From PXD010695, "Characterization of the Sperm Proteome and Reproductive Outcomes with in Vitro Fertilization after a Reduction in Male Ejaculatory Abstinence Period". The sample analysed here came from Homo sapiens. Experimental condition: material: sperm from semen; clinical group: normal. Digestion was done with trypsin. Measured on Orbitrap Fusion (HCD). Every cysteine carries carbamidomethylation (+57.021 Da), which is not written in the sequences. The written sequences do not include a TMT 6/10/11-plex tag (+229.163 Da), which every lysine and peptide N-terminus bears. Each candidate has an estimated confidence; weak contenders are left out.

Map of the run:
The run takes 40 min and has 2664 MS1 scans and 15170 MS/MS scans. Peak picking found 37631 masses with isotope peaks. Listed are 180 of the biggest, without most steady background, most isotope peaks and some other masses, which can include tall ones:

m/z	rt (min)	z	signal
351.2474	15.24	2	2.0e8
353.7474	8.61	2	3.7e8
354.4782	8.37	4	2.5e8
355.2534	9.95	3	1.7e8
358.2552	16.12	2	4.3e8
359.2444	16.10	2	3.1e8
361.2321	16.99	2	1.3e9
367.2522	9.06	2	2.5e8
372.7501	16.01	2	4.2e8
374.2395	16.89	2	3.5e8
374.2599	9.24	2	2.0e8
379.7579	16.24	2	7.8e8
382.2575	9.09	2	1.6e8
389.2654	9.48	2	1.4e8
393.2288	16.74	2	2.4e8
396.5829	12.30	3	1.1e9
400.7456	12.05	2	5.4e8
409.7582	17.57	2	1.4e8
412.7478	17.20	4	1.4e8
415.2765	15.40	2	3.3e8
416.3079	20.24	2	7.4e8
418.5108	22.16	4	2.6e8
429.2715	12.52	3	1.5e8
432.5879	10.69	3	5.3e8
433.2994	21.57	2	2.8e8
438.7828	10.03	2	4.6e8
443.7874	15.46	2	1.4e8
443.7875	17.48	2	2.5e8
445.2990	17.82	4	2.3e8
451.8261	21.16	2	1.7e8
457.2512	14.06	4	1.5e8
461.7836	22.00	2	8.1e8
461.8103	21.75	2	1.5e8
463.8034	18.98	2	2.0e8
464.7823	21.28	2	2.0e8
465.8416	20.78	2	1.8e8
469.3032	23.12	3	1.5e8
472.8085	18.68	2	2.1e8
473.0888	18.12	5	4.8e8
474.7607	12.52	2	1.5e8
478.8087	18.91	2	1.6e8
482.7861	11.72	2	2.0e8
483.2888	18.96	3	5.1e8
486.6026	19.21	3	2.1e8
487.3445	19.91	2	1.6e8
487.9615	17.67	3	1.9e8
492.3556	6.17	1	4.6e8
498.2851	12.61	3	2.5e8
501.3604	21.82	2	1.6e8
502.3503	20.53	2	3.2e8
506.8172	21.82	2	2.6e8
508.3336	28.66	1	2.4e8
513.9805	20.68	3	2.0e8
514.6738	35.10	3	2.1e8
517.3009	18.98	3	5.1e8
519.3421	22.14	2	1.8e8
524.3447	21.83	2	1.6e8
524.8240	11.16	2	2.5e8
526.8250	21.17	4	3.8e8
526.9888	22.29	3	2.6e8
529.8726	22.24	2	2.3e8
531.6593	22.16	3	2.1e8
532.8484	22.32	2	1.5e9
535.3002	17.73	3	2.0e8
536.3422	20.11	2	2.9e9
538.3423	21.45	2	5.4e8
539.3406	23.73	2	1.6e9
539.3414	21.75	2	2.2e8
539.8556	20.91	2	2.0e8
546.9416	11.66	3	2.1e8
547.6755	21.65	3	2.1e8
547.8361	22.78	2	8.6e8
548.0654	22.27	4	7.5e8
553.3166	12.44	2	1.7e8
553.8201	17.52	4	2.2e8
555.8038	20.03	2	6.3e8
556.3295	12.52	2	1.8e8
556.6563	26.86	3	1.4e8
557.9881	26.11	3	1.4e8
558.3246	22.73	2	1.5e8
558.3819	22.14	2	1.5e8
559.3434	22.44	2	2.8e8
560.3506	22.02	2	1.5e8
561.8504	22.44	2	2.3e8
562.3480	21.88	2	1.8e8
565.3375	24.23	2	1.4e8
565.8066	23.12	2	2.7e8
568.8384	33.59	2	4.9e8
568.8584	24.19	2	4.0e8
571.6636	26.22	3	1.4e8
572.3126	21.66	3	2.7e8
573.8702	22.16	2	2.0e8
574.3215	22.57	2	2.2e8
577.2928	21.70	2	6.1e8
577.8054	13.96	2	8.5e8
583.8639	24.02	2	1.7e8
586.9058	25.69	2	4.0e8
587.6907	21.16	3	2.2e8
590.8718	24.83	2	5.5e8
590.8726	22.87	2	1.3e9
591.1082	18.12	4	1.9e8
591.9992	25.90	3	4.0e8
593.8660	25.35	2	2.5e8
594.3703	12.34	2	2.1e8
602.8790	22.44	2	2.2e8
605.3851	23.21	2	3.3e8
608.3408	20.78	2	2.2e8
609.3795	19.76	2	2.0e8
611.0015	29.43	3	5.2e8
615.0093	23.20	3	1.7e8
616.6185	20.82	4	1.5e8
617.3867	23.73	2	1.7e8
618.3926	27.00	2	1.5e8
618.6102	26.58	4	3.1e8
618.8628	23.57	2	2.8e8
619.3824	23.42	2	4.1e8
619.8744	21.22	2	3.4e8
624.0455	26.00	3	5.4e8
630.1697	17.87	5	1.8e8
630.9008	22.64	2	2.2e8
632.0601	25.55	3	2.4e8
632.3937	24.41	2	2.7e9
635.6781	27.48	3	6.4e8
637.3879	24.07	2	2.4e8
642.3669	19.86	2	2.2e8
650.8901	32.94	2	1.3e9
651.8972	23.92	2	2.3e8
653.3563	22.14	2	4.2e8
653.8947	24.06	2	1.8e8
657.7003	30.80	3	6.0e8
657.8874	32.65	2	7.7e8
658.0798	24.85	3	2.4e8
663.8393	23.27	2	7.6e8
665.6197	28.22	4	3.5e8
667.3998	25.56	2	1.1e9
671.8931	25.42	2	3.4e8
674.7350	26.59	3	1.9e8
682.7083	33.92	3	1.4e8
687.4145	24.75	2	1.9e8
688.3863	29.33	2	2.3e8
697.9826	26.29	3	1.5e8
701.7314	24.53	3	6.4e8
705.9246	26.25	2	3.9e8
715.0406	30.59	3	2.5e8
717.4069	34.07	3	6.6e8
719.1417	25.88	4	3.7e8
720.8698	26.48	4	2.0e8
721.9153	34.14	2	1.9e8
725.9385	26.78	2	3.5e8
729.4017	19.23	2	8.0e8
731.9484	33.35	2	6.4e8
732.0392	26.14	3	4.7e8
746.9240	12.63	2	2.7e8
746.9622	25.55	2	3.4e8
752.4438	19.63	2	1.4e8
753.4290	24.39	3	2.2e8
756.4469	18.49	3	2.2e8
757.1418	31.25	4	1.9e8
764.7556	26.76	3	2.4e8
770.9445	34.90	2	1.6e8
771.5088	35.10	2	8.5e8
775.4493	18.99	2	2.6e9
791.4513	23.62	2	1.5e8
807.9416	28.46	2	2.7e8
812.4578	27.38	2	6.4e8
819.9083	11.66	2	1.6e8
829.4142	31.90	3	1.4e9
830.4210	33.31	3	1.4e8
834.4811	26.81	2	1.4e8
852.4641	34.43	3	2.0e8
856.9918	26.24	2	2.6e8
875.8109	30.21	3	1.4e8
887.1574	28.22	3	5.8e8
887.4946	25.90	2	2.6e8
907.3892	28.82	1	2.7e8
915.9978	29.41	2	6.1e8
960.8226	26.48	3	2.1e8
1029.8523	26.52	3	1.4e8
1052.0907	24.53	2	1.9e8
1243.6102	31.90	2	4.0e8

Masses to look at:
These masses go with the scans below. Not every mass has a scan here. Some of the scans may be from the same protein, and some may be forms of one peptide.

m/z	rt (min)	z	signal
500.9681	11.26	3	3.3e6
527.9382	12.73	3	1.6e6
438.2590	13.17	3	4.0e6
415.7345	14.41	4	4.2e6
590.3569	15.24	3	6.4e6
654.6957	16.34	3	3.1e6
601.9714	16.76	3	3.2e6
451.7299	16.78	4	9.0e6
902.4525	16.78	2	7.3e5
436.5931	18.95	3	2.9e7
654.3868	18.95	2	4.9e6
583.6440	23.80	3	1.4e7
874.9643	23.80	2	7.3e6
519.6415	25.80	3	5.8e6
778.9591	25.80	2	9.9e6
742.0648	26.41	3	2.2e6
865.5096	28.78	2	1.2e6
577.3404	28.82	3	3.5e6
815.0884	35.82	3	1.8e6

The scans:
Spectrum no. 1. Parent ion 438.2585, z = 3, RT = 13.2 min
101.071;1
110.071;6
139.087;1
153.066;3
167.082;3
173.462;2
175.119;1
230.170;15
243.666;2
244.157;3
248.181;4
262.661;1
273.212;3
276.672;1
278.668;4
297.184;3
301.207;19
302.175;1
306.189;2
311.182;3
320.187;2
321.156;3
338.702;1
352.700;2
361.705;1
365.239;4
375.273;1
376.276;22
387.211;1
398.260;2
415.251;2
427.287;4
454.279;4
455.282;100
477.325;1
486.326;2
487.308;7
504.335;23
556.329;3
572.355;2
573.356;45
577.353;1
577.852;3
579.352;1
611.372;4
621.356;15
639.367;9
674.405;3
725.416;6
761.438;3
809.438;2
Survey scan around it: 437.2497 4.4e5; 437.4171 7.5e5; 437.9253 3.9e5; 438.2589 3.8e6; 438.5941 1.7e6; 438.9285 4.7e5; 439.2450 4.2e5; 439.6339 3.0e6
Ions assigned: no ion series assigned
Candidate: unassigned

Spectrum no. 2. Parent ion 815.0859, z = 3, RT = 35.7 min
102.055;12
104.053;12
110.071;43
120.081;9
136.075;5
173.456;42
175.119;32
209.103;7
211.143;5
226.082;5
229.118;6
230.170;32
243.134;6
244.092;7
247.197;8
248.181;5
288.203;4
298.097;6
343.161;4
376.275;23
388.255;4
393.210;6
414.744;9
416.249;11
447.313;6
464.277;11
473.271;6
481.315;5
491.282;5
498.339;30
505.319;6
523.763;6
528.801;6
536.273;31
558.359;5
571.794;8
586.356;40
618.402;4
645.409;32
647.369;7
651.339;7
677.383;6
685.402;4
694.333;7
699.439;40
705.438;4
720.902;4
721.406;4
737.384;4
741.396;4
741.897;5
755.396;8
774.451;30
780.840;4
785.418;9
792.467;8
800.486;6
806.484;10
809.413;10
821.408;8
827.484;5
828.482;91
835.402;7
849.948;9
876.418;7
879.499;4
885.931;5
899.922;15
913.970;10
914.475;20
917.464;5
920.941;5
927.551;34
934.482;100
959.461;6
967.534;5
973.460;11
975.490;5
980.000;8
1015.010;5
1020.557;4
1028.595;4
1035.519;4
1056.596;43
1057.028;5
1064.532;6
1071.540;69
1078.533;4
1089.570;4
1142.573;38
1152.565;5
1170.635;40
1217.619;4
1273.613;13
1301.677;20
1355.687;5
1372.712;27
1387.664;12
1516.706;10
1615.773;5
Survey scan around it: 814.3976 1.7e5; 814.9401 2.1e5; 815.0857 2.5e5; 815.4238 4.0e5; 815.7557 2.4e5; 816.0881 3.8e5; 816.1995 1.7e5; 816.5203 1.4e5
Ions assigned: 102.055 -> E immonium, 104.053 -> M immonium, 110.071 -> H immonium, 120.081 -> F immonium, 175.119 -> y1, 209.103 -> internal AH, 211.143 -> internal PL, 226.082 -> internal EN-H2O, 229.118 -> internal EV, 230.170 -> whole tag, 243.134 -> internal IE, 244.092 -> internal EN, 288.203 -> y2, 298.097 -> internal HC, 343.161 -> internal VEN, 388.255 -> a1, 416.249 -> b1, 473.271 -> b2, 481.315 -> y4-NH3, 498.339 -> y4, 536.273 -> y8²⁺, 558.359 -> a3, 571.794 -> y9²⁺, 586.356 -> b3, 645.409 -> y5, 694.333 -> y11²⁺, 699.439 -> b4, 755.396 -> b11²⁺, 774.451 -> y6, 800.486 -> a5, 809.413 -> parent-NH3³⁺, 828.482 -> b5, 835.402 -> b12²⁺, 899.922 -> b13²⁺, 920.941 -> y15-NH3²⁺, 927.551 -> b6, 934.482 -> y7, 973.460 -> b14²⁺, 1028.595 -> a7, 1056.596 -> b7, 1071.540 -> y8, 1078.533 -> b16²⁺, 1142.573 -> y9, 1170.635 -> b8, 1273.613 -> y10, 1301.677 -> b9, 1355.687 -> b10-NH3, 1372.712 -> b10, 1387.664 -> y11, 1516.706 -> y12, 1615.773 -> y13
Candidate: WGIIEVENMAHCEFPLLR
P(correct): 0.99
Source protein: Septin-12 (SEPTIN12, Q8IYM1)

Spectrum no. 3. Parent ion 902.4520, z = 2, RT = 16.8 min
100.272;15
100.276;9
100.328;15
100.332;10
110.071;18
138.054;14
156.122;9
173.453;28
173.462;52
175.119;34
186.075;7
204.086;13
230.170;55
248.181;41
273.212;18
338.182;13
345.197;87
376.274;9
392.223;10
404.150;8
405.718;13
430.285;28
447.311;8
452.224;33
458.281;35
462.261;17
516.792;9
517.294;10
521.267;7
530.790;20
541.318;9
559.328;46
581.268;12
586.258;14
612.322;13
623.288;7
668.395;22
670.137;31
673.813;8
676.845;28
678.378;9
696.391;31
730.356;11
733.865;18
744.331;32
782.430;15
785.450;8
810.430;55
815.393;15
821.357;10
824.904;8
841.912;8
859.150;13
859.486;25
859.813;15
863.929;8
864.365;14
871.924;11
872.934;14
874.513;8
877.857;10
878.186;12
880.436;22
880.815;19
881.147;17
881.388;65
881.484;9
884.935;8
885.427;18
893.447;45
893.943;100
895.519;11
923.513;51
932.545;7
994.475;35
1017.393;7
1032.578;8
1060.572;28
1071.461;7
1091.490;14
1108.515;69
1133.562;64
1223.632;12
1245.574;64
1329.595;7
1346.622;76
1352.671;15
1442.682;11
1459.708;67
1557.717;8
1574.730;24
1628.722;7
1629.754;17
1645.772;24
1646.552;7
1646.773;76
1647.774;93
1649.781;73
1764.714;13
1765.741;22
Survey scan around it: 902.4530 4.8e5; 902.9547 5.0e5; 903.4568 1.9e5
Ions assigned: 110.071 -> H immonium, 175.119 -> y1, 230.170 -> whole tag, 338.182 -> y2, 345.197 -> b1, 430.285 -> a2, 452.224 -> y3, 458.281 -> b2, 462.261 -> b6²⁺, 530.790 -> b7²⁺, 541.318 -> b3-H2O, 559.328 -> b3, 581.268 -> y4, 612.322 -> b8²⁺, 623.288 -> y9²⁺, 668.395 -> a4, 673.813 -> y10²⁺, 676.845 -> b9²⁺, 678.378 -> b4-H2O, 696.391 -> b4, 730.356 -> y11²⁺, 733.865 -> b10²⁺, 744.331 -> y5, 782.430 -> a5, 810.430 -> b5, 815.393 -> b11²⁺, 864.365 -> y6-NH3, 881.388 -> y6, 893.447 -> parent-H2O²⁺, 893.943 -> parent-NH3²⁺, 895.519 -> a6, 923.513 -> b6, 994.475 -> y7, 1032.578 -> a7, 1060.572 -> b7, 1091.490 -> y8-NH3, 1108.515 -> y8, 1223.632 -> b8, 1245.574 -> y9, 1329.595 -> y10-NH3, 1346.622 -> y10, 1352.671 -> b9, 1442.682 -> y11-NH3, 1459.708 -> y11
Candidate: DITHNIHYENYR
P(correct): 0.99
Source protein: Septin-12 (SEPTIN12, Q8IYM1)

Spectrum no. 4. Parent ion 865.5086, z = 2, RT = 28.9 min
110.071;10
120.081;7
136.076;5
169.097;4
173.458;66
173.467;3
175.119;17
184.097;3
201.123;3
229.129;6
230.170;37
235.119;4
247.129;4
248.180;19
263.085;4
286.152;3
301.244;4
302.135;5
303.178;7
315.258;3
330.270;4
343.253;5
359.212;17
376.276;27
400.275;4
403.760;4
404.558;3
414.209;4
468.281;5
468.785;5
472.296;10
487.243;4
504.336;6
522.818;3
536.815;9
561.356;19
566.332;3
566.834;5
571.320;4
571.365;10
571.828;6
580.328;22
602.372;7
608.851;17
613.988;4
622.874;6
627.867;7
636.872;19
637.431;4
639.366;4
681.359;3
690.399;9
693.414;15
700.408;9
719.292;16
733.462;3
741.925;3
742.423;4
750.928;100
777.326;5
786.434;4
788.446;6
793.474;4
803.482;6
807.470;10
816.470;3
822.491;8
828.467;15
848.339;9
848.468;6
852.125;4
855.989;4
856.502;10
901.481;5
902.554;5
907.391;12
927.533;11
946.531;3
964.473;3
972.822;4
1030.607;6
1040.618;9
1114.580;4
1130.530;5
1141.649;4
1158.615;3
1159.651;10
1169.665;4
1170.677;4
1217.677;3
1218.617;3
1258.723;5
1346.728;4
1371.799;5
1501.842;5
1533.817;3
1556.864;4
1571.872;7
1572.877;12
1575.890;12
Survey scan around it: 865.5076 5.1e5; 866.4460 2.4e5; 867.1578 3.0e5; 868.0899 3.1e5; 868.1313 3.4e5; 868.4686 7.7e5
Ions assigned: 230.170 -> whole tag, 359.212 -> b1, 376.276 -> y1, 472.296 -> b2, 504.336 -> y2, 561.356 -> y3, 571.320 -> y8-H2O²⁺, 571.365 -> b3, 580.328 -> y8²⁺, 690.399 -> y4, 700.408 -> b4, 803.482 -> y5, 828.467 -> b5, 856.502 -> parent-H2O²⁺, 902.554 -> y6, 927.533 -> b6, 1030.607 -> y7, 1040.618 -> b7, 1141.649 -> y8-H2O, 1159.651 -> y8, 1169.665 -> b8, 1170.677 -> b8 iso1, 1258.723 -> y9, 1371.799 -> y10
Candidate: ELVEQVIEGQK
P(correct): 0.99
Source protein: Cilia- and flagella-associated protein 99 (CFAP99, D6REC4)

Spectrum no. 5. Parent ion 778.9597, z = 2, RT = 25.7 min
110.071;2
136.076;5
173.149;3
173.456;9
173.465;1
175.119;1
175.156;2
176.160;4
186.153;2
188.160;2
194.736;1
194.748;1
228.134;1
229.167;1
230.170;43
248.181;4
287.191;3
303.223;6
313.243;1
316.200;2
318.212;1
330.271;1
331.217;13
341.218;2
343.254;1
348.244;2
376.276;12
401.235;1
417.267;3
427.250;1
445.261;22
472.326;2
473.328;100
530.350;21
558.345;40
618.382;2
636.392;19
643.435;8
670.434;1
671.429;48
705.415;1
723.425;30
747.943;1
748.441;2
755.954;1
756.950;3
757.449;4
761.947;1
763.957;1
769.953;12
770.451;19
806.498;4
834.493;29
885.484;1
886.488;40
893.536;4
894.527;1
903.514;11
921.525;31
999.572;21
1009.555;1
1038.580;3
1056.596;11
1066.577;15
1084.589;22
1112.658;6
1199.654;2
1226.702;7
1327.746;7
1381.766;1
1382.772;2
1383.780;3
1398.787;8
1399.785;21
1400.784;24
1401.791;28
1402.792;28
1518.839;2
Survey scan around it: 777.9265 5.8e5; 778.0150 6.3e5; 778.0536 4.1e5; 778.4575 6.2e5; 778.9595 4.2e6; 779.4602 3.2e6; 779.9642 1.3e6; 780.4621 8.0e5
Ions assigned: 136.076 -> Y immonium, 228.134 -> internal NL, 230.170 -> whole tag, 303.223 -> a1, 331.217 -> b1, 341.218 -> internal NLL, 376.276 -> y1, 417.267 -> a2, 427.250 -> b2-H2O, 445.261 -> b2, 473.328 -> y2, 530.350 -> a3, 558.345 -> b3, 618.382 -> y3-H2O, 636.392 -> y3, 643.435 -> a4, 671.429 -> b4, 705.415 -> y4-H2O, 723.425 -> y4, 769.953 -> parent-H2O²⁺, 770.451 -> parent-NH3²⁺, 806.498 -> a5, 834.493 -> b5, 886.488 -> y5, 893.536 -> a6, 903.514 -> b6-H2O, 921.525 -> b6, 999.572 -> y6, 1056.596 -> a7, 1066.577 -> b7-H2O, 1084.589 -> b7, 1112.658 -> y7, 1226.702 -> y8
Candidate: TNLLYSYPK
P(correct): 0.99
Source protein: Fibrous sheath-interacting protein 2 (FSIP2, Q5CZC0)

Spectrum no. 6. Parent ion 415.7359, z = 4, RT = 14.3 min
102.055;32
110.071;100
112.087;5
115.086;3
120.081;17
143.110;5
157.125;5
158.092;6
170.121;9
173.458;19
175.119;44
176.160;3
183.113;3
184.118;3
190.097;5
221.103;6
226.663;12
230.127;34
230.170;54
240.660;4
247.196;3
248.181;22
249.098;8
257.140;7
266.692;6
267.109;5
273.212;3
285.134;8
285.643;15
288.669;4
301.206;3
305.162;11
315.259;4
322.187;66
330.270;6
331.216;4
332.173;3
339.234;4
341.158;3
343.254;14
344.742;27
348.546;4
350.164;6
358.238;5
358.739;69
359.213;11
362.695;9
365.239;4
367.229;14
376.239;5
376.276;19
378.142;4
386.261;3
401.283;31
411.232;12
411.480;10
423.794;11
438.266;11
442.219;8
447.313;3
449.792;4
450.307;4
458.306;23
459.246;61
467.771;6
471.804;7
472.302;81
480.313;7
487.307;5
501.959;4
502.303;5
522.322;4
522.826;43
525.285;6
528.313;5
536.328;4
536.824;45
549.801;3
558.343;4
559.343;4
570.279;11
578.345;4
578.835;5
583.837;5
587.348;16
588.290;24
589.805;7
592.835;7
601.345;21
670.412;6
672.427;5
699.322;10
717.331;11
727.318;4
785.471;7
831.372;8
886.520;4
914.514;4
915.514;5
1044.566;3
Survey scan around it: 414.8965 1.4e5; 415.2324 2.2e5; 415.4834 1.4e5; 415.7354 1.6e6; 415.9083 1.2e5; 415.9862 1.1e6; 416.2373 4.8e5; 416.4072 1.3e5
Ions assigned: 102.055 -> E immonium, 110.071 -> H immonium, 112.087 -> R-NH3 immonium, 120.081 -> F immonium, 158.092 -> y1-NH3, 175.119 -> y1, 230.127 -> y3²⁺, 230.170 -> whole tag, 249.098 -> internal EH-H2O, 257.140 -> internal HF-CO, 267.109 -> internal EH, 285.134 -> internal HF, 285.643 -> y4-H2O²⁺, 305.162 -> y2-NH3, 322.187 -> y2, 331.216 -> a1, 350.164 -> y5-H2O²⁺, 358.739 -> b2²⁺, 359.213 -> b1, 411.232 -> parent-H2O⁴⁺, 411.480 -> parent-NH3⁴⁺, 442.219 -> y3-NH3, 459.246 -> y3, 472.302 -> b4²⁺, 528.313 -> b5-NH3²⁺, 536.824 -> b5²⁺, 570.279 -> y4-H2O, 588.290 -> y4, 592.835 -> b6-NH3²⁺, 601.345 -> b6²⁺, 699.322 -> y5-H2O, 717.331 -> y5, 831.372 -> y6
Candidate: EKLNEEHFR
P(correct): 0.99
Source protein: Methionine synthase (MTR, Q99707)

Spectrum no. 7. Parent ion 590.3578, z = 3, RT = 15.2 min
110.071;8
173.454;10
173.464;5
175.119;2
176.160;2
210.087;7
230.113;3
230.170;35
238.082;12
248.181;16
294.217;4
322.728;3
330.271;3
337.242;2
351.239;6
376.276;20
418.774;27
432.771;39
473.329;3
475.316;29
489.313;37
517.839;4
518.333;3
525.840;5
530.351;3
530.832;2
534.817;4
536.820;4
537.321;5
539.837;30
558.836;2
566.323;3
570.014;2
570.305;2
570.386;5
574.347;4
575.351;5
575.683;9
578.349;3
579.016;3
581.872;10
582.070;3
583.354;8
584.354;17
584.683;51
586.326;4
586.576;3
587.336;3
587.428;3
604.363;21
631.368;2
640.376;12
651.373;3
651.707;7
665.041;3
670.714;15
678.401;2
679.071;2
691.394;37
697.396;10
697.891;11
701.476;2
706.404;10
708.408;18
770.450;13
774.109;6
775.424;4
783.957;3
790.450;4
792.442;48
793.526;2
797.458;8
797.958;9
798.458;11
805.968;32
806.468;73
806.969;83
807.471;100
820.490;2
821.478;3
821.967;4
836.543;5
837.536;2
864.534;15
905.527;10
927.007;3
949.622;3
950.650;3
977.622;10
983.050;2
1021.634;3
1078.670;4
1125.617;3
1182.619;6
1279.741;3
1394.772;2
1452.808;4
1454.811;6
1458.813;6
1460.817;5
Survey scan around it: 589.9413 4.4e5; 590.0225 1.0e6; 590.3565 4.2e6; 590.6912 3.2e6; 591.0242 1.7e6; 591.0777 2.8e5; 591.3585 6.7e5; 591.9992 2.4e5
Ions assigned: 230.170 -> whole tag, 294.217 -> b1²⁺, 322.728 -> b2²⁺, 351.239 -> b3²⁺, 376.276 -> y1, 432.771 -> b4²⁺, 489.313 -> b5²⁺, 530.832 -> b6-H2O²⁺, 539.837 -> b6²⁺, 574.347 -> b7-H2O²⁺, 583.354 -> b7²⁺, 584.354 -> parent-H2O³⁺, 584.683 -> parent-NH3³⁺, 587.336 -> y3-NH3, 587.428 -> b1, 604.363 -> y3, 631.368 -> b8-H2O²⁺, 640.376 -> b8²⁺, 691.394 -> y4, 697.396 -> b9²⁺, 697.891 -> b9²⁺ iso1, 701.476 -> b3, 792.442 -> y5, 836.543 -> a4, 864.534 -> b4, 905.527 -> y6, 949.622 -> a5, 977.622 -> b5, 1078.670 -> b6, 1125.617 -> y8, 1279.741 -> b8
Candidate: KGGYITSNNK
P(correct): 0.99
Source protein: Fibrous sheath-interacting protein 2 (FSIP2, Q5CZC0)

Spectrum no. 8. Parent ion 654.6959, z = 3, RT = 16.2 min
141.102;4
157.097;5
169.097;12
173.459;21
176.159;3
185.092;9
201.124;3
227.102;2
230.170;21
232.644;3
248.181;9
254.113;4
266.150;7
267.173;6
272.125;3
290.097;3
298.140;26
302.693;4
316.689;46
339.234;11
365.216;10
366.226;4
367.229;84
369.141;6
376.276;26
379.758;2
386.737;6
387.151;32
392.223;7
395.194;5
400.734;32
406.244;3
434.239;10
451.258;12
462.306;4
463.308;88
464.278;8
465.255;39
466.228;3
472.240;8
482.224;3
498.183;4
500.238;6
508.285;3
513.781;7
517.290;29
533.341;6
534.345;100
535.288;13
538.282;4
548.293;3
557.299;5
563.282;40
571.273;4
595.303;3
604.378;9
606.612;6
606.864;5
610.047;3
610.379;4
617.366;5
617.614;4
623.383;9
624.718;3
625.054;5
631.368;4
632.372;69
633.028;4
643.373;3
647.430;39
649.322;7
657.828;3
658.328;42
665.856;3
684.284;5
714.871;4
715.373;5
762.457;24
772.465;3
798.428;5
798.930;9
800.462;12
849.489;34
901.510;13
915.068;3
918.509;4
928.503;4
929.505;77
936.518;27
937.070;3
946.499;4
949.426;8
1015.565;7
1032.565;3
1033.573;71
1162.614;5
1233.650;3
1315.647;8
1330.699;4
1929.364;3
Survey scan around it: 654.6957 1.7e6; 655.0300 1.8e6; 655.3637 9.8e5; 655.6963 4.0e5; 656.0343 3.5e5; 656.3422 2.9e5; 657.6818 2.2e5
Ions assigned: 141.102 -> internal PA-CO, 157.097 -> internal PS-CO, 169.097 -> internal PA, 185.092 -> internal PS, 227.102 -> internal EP, 230.170 -> whole tag, 232.644 -> b2²⁺, 254.113 -> internal PSS-H2O, 266.150 -> internal PPA, 272.125 -> internal PSS, 290.097 -> internal SSD, 298.140 -> internal PAE, 316.689 -> b4²⁺, 339.234 -> a1, 365.216 -> b5²⁺, 367.229 -> b1, 376.276 -> y1, 387.151 -> internal PSSD, 395.194 -> internal PAEP, 400.734 -> b6²⁺, 434.239 -> internal PPAPA, 463.308 -> y2, 464.278 -> b2, 465.255 -> b7²⁺, 466.228 -> internal PAPAE, 482.224 -> internal PAEPS, 500.238 -> internal PSSDL, 508.285 -> y8-H2O²⁺, 513.781 -> b8²⁺, 517.290 -> y8²⁺, 533.341 -> a3, 534.345 -> y3, 548.293 -> b9-H2O²⁺, 557.299 -> b9²⁺, 563.282 -> internal PPAPAE, 571.273 -> internal PSSDLA, 604.378 -> a4, 632.372 -> b4, 647.430 -> y4, 649.322 -> b11-H2O²⁺, 658.328 -> b11²⁺, 665.856 -> y11²⁺, 714.871 -> b12²⁺, 715.373 -> b12²⁺ iso1, 762.457 -> y5, 772.465 -> a6, 798.428 -> y14²⁺, 798.930 -> y14²⁺ iso1, 800.462 -> b6, 849.489 -> y6, 901.510 -> a7, 918.509 -> y7-H2O, 929.505 -> b7, 936.518 -> y7, 1015.565 -> y8-H2O, 1033.573 -> y8, 1162.614 -> y9, 1233.650 -> y10, 1315.647 -> b11, 1330.699 -> y11
Candidate: HPPAPAEPSSDLASK
P(correct): 0.99
Source protein: Ribosome-binding protein 1 (RRBP1, Q9P2E9)

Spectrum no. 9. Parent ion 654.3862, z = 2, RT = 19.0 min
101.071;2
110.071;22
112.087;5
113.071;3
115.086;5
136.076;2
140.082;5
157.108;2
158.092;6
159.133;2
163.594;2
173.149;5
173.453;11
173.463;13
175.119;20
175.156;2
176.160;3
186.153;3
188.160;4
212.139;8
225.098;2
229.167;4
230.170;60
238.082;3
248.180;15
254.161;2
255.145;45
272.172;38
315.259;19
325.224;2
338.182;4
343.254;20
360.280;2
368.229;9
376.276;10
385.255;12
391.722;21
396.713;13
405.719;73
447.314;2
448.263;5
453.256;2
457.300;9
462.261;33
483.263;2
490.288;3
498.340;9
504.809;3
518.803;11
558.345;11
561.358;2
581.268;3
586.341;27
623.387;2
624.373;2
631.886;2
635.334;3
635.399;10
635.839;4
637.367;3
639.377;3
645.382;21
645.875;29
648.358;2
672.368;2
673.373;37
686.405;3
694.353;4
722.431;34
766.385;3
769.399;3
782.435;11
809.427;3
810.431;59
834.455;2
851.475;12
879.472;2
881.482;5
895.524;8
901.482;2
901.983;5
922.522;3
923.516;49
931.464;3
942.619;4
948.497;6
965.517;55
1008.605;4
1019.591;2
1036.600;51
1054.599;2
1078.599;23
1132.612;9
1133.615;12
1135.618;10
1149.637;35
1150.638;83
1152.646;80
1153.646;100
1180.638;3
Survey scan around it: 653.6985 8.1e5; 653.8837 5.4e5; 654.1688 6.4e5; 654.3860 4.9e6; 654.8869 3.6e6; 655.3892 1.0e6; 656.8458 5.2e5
Ions assigned: 110.071 -> H immonium, 112.087 -> R-NH3 immonium, 157.108 -> y1-H2O, 158.092 -> y1-NH3, 175.119 -> y1, 225.098 -> internal SH, 230.170 -> whole tag, 254.161 -> y2-H2O, 255.145 -> y2-NH3, 272.172 -> y2, 315.259 -> a1, 338.182 -> internal SHL, 343.254 -> b1, 368.229 -> y3-NH3, 385.255 -> y3, 396.713 -> b5-H2O²⁺, 405.719 -> b5²⁺, 453.256 -> b6-H2O²⁺, 457.300 -> b2, 462.261 -> b6²⁺, 483.263 -> y8²⁺, 498.340 -> y4, 518.803 -> b7²⁺, 558.345 -> a3, 586.341 -> b3, 635.399 -> y5, 645.382 -> parent-H2O²⁺, 645.875 -> parent-NH3²⁺, 673.373 -> b4, 722.431 -> y6, 782.435 -> a5, 810.431 -> b5, 834.455 -> y7-NH3, 851.475 -> y7, 895.524 -> a6, 923.516 -> b6, 948.497 -> y8-NH3, 965.517 -> y8, 1008.605 -> a7, 1036.600 -> b7
Candidate: LNESHLLPR
P(correct): 0.99
Source protein: Septin-12 (SEPTIN12, Q8IYM1)

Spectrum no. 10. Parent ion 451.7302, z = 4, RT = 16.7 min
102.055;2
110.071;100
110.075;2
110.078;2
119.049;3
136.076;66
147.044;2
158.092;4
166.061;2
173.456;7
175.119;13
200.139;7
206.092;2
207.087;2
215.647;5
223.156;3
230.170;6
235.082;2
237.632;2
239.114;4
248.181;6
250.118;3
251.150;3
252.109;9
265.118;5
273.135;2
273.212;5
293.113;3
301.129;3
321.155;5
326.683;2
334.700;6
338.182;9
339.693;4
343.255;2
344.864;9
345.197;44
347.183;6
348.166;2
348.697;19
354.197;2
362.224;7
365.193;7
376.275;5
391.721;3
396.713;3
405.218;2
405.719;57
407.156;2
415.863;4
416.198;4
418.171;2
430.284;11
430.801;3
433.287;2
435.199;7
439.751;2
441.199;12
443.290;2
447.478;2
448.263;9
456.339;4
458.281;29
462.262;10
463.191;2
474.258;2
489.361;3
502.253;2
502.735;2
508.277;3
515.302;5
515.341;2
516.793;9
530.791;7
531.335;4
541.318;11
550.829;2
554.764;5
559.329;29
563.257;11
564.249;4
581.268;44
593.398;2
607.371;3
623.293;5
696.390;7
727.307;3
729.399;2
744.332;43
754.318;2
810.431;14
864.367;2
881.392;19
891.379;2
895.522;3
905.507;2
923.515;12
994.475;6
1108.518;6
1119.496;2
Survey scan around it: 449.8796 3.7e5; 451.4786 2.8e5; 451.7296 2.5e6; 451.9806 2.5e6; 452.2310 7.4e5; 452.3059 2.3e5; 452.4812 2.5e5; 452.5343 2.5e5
Same neutral mass as scan 3, in a different charge state and at about the same time. The peaks in common include scan 3's y1, y2, y4, y5, y6, y7, y8 and y9²⁺.
Ions assigned: 102.055 -> E immonium, 110.071 -> H immonium, 136.076 -> Y immonium, 158.092 -> y1-NH3, 175.119 -> y1, 223.156 -> internal IH-CO, 230.170 -> whole tag, 239.114 -> internal TH, 251.150 -> internal IH, 252.109 -> internal HN, 265.118 -> internal YE-CO, 273.135 -> internal HY-CO, 293.113 -> internal YE, 301.129 -> internal HY, 321.155 -> y2-NH3, 338.182 -> y2, 339.693 -> b4-H2O²⁺, 345.197 -> b1, 348.697 -> b4²⁺, 354.197 -> b7³⁺, 365.193 -> internal HNI, 396.713 -> b5-H2O²⁺, 405.719 -> b5²⁺, 407.156 -> internal YEN, 415.863 -> y9³⁺, 416.198 -> y9³⁺ iso1, 430.284 -> a2, 435.199 -> y3-NH3, 441.199 -> y6²⁺, 447.478 -> parent-NH3⁴⁺, 458.281 -> b2, 462.262 -> b6²⁺, 502.253 -> internal HNIH, 530.791 -> b7²⁺, 531.335 -> a3, 541.318 -> b3-H2O, 554.764 -> y8²⁺, 559.329 -> b3, 563.257 -> y4-H2O, 581.268 -> y4, 623.293 -> y9²⁺, 696.390 -> b4, 727.307 -> y5-NH3, 744.332 -> y5, 810.431 -> b5, 864.367 -> y6-NH3, 881.392 -> y6, 895.522 -> a6, 905.507 -> b6-H2O, 923.515 -> b6, 994.475 -> y7, 1108.518 -> y8
Candidate: DITHNIHYENYR
P(correct): 0.99
Source protein: Septin-12 (SEPTIN12, Q8IYM1)

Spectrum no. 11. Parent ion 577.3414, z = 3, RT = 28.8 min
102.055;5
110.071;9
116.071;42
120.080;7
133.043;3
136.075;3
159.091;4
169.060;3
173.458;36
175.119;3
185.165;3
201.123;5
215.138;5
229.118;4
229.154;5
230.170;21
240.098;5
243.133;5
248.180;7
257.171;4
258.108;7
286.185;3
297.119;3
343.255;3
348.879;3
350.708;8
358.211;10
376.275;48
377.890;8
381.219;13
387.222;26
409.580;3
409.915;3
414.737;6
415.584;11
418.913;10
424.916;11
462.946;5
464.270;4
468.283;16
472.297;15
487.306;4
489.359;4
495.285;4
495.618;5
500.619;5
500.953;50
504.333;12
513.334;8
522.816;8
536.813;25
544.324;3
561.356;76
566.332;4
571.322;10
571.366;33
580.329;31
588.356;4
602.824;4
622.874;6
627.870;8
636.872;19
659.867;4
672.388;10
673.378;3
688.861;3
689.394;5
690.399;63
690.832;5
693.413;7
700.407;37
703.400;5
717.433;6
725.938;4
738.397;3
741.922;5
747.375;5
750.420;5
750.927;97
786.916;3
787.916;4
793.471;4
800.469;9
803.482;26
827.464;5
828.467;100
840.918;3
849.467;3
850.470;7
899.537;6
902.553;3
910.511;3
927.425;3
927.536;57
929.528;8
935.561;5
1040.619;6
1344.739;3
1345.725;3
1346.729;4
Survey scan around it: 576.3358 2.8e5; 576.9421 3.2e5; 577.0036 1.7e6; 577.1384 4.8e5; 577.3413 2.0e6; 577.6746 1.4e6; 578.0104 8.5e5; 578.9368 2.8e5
The same neutral mass as scan 4, in a different charge state and at about the same time. The peaks in common include that scan's b7, y1, y2, y3, y4, y5, y6 and y8²⁺.
Ions assigned: 102.055 -> E immonium, 201.123 -> internal VE-CO, 215.138 -> internal IE-CO, 229.118 -> internal VE, 230.170 -> whole tag, 240.098 -> internal EQ-H2O, 243.133 -> internal IE, 258.108 -> internal EQ, 376.275 -> y1, 387.222 -> y8³⁺, 472.297 -> b2, 487.306 -> y2-NH3, 504.333 -> y2, 544.324 -> y3-NH3, 561.356 -> y3, 571.322 -> y8-H2O²⁺, 571.366 -> b3, 580.329 -> y8²⁺, 672.388 -> y4-H2O, 673.378 -> y4-NH3, 690.399 -> y4, 700.407 -> b4, 800.469 -> a5, 803.482 -> y5, 828.467 -> b5, 899.537 -> a6, 902.553 -> y6, 910.511 -> b6-NH3, 927.536 -> b6, 1040.619 -> b7
Candidate: ELVEQVIEGQK
P(correct): 0.98
Source protein: Cilia- and flagella-associated protein 99 (CFAP99, D6REC4)

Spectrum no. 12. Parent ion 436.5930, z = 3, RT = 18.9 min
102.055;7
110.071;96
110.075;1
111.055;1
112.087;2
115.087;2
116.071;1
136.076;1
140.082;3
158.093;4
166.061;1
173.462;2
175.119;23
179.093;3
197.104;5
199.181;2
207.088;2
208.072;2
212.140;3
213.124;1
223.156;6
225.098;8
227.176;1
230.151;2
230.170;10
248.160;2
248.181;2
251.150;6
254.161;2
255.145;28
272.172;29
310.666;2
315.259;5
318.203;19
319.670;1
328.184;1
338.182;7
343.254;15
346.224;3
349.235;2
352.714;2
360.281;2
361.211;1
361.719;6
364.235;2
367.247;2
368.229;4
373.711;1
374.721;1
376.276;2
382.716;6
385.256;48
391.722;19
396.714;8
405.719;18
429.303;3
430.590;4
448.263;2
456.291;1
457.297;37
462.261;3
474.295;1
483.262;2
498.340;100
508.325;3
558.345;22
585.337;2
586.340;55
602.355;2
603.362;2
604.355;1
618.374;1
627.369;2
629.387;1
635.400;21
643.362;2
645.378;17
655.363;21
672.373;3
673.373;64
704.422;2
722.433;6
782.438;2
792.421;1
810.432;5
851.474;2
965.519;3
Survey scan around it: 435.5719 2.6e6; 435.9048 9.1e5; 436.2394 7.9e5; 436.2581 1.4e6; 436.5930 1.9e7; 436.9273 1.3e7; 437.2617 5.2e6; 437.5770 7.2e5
Same neutral mass as scan 9, at another charge and at about the same time. Shared peaks include scan 9's y2, y3, y4, y5, y6, y7, y8 and y8²⁺.
Ions assigned: 102.055 -> E immonium, 110.071 -> H immonium, 112.087 -> R-NH3 immonium, 158.093 -> y1-NH3, 175.119 -> y1, 197.104 -> internal SH-CO, 199.181 -> internal LL-CO, 207.088 -> internal SH-H2O, 223.156 -> internal HL-CO, 225.098 -> internal SH, 227.176 -> internal LL, 230.170 -> whole tag, 251.150 -> internal HL, 254.161 -> y2-H2O, 255.145 -> y2-NH3, 272.172 -> y2, 315.259 -> a1, 318.203 -> y5²⁺, 338.182 -> internal SHL, 343.254 -> b1, 352.714 -> y6-H2O²⁺, 361.719 -> y6²⁺, 364.235 -> internal HLL, 367.247 -> y3-H2O, 368.229 -> y3-NH3, 385.256 -> y3, 396.714 -> b5-H2O²⁺, 405.719 -> b5²⁺, 429.303 -> a2, 430.590 -> parent-H2O³⁺, 457.297 -> b2, 462.261 -> b6²⁺, 483.262 -> y8²⁺, 498.340 -> y4, 558.345 -> a3, 586.340 -> b3, 618.374 -> y5-NH3, 635.400 -> y5, 645.378 -> a4, 655.363 -> b4-H2O, 673.373 -> b4, 704.422 -> y6-H2O, 722.433 -> y6, 782.438 -> a5, 792.421 -> b5-H2O, 810.432 -> b5, 851.474 -> y7, 965.519 -> y8
Candidate: LNESHLLPR
P(correct): 0.99
Source protein: Septin-12 (SEPTIN12, Q8IYM1)

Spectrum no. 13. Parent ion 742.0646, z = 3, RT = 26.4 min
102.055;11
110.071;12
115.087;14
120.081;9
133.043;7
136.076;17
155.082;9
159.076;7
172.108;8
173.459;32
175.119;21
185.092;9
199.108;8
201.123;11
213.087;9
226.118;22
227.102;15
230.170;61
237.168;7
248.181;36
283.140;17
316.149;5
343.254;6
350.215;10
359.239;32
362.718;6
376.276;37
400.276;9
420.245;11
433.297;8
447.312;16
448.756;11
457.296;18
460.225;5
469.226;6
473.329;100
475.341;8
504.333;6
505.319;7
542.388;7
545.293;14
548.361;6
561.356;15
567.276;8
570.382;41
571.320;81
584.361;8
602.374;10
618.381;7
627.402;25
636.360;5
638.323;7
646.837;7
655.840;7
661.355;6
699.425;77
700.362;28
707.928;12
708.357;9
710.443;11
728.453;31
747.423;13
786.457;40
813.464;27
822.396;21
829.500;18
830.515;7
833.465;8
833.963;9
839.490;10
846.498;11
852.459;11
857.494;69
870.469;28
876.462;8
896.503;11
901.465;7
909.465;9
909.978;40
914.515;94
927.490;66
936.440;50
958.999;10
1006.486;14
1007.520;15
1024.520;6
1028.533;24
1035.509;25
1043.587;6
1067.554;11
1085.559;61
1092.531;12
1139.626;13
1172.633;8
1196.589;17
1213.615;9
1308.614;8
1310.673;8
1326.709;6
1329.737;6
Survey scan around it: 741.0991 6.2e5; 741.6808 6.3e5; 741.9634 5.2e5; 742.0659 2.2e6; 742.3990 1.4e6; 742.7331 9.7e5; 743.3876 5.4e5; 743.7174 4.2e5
Ions assigned: 102.055 -> E immonium, 175.119 -> y1, 230.170 -> whole tag, 283.140 -> internal GPQ, 359.239 -> y3, 400.276 -> b2, 457.296 -> b3, 542.388 -> a4, 570.382 -> b4, 571.320 -> y5, 627.402 -> b5, 646.837 -> y13-H2O²⁺, 655.840 -> y13²⁺, 700.362 -> y6, 710.443 -> b6-H2O, 728.453 -> b6, 829.500 -> a7, 839.490 -> b7-H2O, 852.459 -> y8-H2O, 857.494 -> b7, 870.469 -> y8, 896.503 -> b8-H2O, 914.515 -> b8, 927.490 -> y9, 1028.533 -> y10, 1067.554 -> y11-H2O, 1085.559 -> y11, 1139.626 -> b10, 1196.589 -> y12-NH3, 1213.615 -> y12, 1310.673 -> y13
Candidate: GLGLGTEGPQGTGGLEPDLAR
P(correct): 0.99
Source protein: E3 ubiquitin-protein ligase RNF31 (RNF31, Q96EP0)

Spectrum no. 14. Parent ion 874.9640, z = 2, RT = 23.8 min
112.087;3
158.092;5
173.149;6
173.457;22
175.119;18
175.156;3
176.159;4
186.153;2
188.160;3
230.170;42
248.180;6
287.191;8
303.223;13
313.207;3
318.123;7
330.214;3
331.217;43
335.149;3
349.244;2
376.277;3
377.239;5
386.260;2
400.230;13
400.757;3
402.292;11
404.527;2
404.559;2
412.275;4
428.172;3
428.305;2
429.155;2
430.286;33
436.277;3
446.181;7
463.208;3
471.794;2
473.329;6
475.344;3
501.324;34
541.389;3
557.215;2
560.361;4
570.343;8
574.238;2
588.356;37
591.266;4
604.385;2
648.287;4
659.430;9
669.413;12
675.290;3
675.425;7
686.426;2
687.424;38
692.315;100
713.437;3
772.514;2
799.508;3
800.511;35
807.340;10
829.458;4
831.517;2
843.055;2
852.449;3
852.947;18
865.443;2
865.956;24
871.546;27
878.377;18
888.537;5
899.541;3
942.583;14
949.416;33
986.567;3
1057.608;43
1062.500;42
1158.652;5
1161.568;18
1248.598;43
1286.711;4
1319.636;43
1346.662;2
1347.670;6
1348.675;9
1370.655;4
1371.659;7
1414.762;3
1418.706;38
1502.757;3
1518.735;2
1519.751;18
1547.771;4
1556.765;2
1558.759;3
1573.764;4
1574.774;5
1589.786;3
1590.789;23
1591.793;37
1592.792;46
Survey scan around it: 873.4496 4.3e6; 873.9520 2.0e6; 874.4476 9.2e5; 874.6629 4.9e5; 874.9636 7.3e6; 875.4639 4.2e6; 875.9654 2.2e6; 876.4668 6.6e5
Ions assigned: 112.087 -> R-NH3 immonium, 158.092 -> y1-NH3, 175.119 -> y1, 230.170 -> whole tag, 303.223 -> a1, 318.123 -> y2-NH3, 331.217 -> b1, 335.149 -> y2, 402.292 -> a2, 412.275 -> b2-H2O, 430.286 -> b2, 446.181 -> y3-NH3, 463.208 -> y3, 473.329 -> a3, 501.324 -> b3, 560.361 -> a4, 570.343 -> b4-H2O, 574.238 -> y4-NH3, 588.356 -> b4, 591.266 -> y4, 659.430 -> a5, 669.413 -> b5-H2O, 675.290 -> y5-NH3, 687.424 -> b5, 692.315 -> y5, 772.514 -> a6, 800.511 -> b6, 807.340 -> y6, 865.956 -> parent-H2O²⁺, 871.546 -> b7, 878.377 -> y7, 942.583 -> b8, 949.416 -> y8, 1057.608 -> b9, 1062.500 -> y9, 1158.652 -> b10, 1161.568 -> y10, 1248.598 -> y11, 1286.711 -> b11, 1319.636 -> y12, 1414.762 -> b12, 1418.706 -> y13
Candidate: TVASVLAADTQQCR
P(correct): 0.99
Source protein: Fibrous sheath-interacting protein 2 (FSIP2, Q5CZC0)

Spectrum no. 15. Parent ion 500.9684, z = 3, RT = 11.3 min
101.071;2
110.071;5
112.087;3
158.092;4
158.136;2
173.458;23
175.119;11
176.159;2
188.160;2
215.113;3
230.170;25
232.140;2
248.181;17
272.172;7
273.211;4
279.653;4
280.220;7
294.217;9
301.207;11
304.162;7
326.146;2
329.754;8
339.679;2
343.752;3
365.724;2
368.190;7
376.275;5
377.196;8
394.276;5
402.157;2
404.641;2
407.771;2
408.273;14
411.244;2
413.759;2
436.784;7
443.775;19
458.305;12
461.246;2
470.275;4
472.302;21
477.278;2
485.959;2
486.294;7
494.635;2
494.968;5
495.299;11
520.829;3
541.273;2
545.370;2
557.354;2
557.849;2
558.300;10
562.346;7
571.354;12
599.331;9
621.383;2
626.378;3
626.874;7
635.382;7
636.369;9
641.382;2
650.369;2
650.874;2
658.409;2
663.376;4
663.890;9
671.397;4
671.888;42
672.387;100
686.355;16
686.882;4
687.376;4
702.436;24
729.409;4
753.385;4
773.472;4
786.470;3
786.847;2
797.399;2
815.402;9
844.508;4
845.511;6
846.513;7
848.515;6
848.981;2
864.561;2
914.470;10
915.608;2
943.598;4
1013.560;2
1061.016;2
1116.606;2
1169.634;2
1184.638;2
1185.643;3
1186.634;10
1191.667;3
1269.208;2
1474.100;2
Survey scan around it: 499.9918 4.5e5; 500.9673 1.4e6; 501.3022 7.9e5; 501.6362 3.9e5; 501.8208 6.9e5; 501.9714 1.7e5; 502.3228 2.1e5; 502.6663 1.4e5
Ions assigned: 101.071 -> Q immonium, 112.087 -> R-NH3 immonium, 158.092 -> y1-NH3, 175.119 -> y1, 215.113 -> y2-NH3, 230.170 -> whole tag, 232.140 -> y2, 279.653 -> y5²⁺, 294.217 -> b1²⁺, 343.752 -> b2²⁺, 408.273 -> b3²⁺, 436.784 -> b4²⁺, 461.246 -> y4, 472.302 -> b5²⁺, 494.968 -> parent-H2O³⁺, 520.829 -> b6²⁺, 541.273 -> y5-NH3, 558.300 -> y5, 562.346 -> b7-H2O²⁺, 571.354 -> b7²⁺, 626.378 -> b8-H2O²⁺, 626.874 -> b8-NH3²⁺, 635.382 -> b8²⁺, 663.890 -> b9²⁺, 686.355 -> y7, 815.402 -> y8, 914.470 -> y9, 915.608 -> a5, 943.598 -> b5
Candidate: KVEGAPTQGR
P(correct): 0.99
Source protein: Ribosome-binding protein 1 (RRBP1, Q9P2E9)

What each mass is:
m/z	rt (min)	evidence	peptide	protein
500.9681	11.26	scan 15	KVEGAPTQGR	RRBP1
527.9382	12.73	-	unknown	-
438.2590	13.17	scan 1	unknown	-
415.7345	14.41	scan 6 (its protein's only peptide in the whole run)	EKLNEEHFR	MTR (rests on one peptide)
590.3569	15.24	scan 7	KGGYITSNNK	FSIP2
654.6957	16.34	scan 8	HPPAPAEPSSDLASK	RRBP1
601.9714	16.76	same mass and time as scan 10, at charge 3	DITHNIHYENYR	SEPTIN12
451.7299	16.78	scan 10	DITHNIHYENYR	SEPTIN12
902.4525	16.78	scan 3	DITHNIHYENYR	SEPTIN12
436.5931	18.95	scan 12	LNESHLLPR	SEPTIN12
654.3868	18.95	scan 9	LNESHLLPR	SEPTIN12
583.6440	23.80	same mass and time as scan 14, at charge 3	TVASVLAADTQQCR	FSIP2
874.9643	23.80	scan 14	TVASVLAADTQQCR	FSIP2
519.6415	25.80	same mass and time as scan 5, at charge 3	TNLLYSYPK	FSIP2
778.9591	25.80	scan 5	TNLLYSYPK	FSIP2
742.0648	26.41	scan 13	GLGLGTEGPQGTGGLEPDLAR	RNF31
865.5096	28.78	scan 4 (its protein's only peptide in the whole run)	ELVEQVIEGQK	CFAP99 (rests on one peptide)
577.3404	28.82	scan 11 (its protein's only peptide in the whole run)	ELVEQVIEGQK	CFAP99 (rests on one peptide)
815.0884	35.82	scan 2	WGIIEVENMAHCEFPLLR	SEPTIN12

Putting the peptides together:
- Scans 2, 3, 9, 10 and 12: 3 peptides of Septin-12 (SEPTIN12, Q8IYM1). These scans cover residues 270-287, 300-311 and 315-323 of its 358 residues.
- Scans 5, 7 and 14: 3 peptides of Fibrous sheath-interacting protein 2 (FSIP2, Q5CZC0). These scans cover residues 19-32, 120-129 and 631-639 of its 6907 residues.
- Scans 8 and 15: 2 peptides of Ribosome-binding protein 1 (RRBP1, Q9P2E9). These scans cover residues 281-290 and 1099-1113 of its 1410 residues.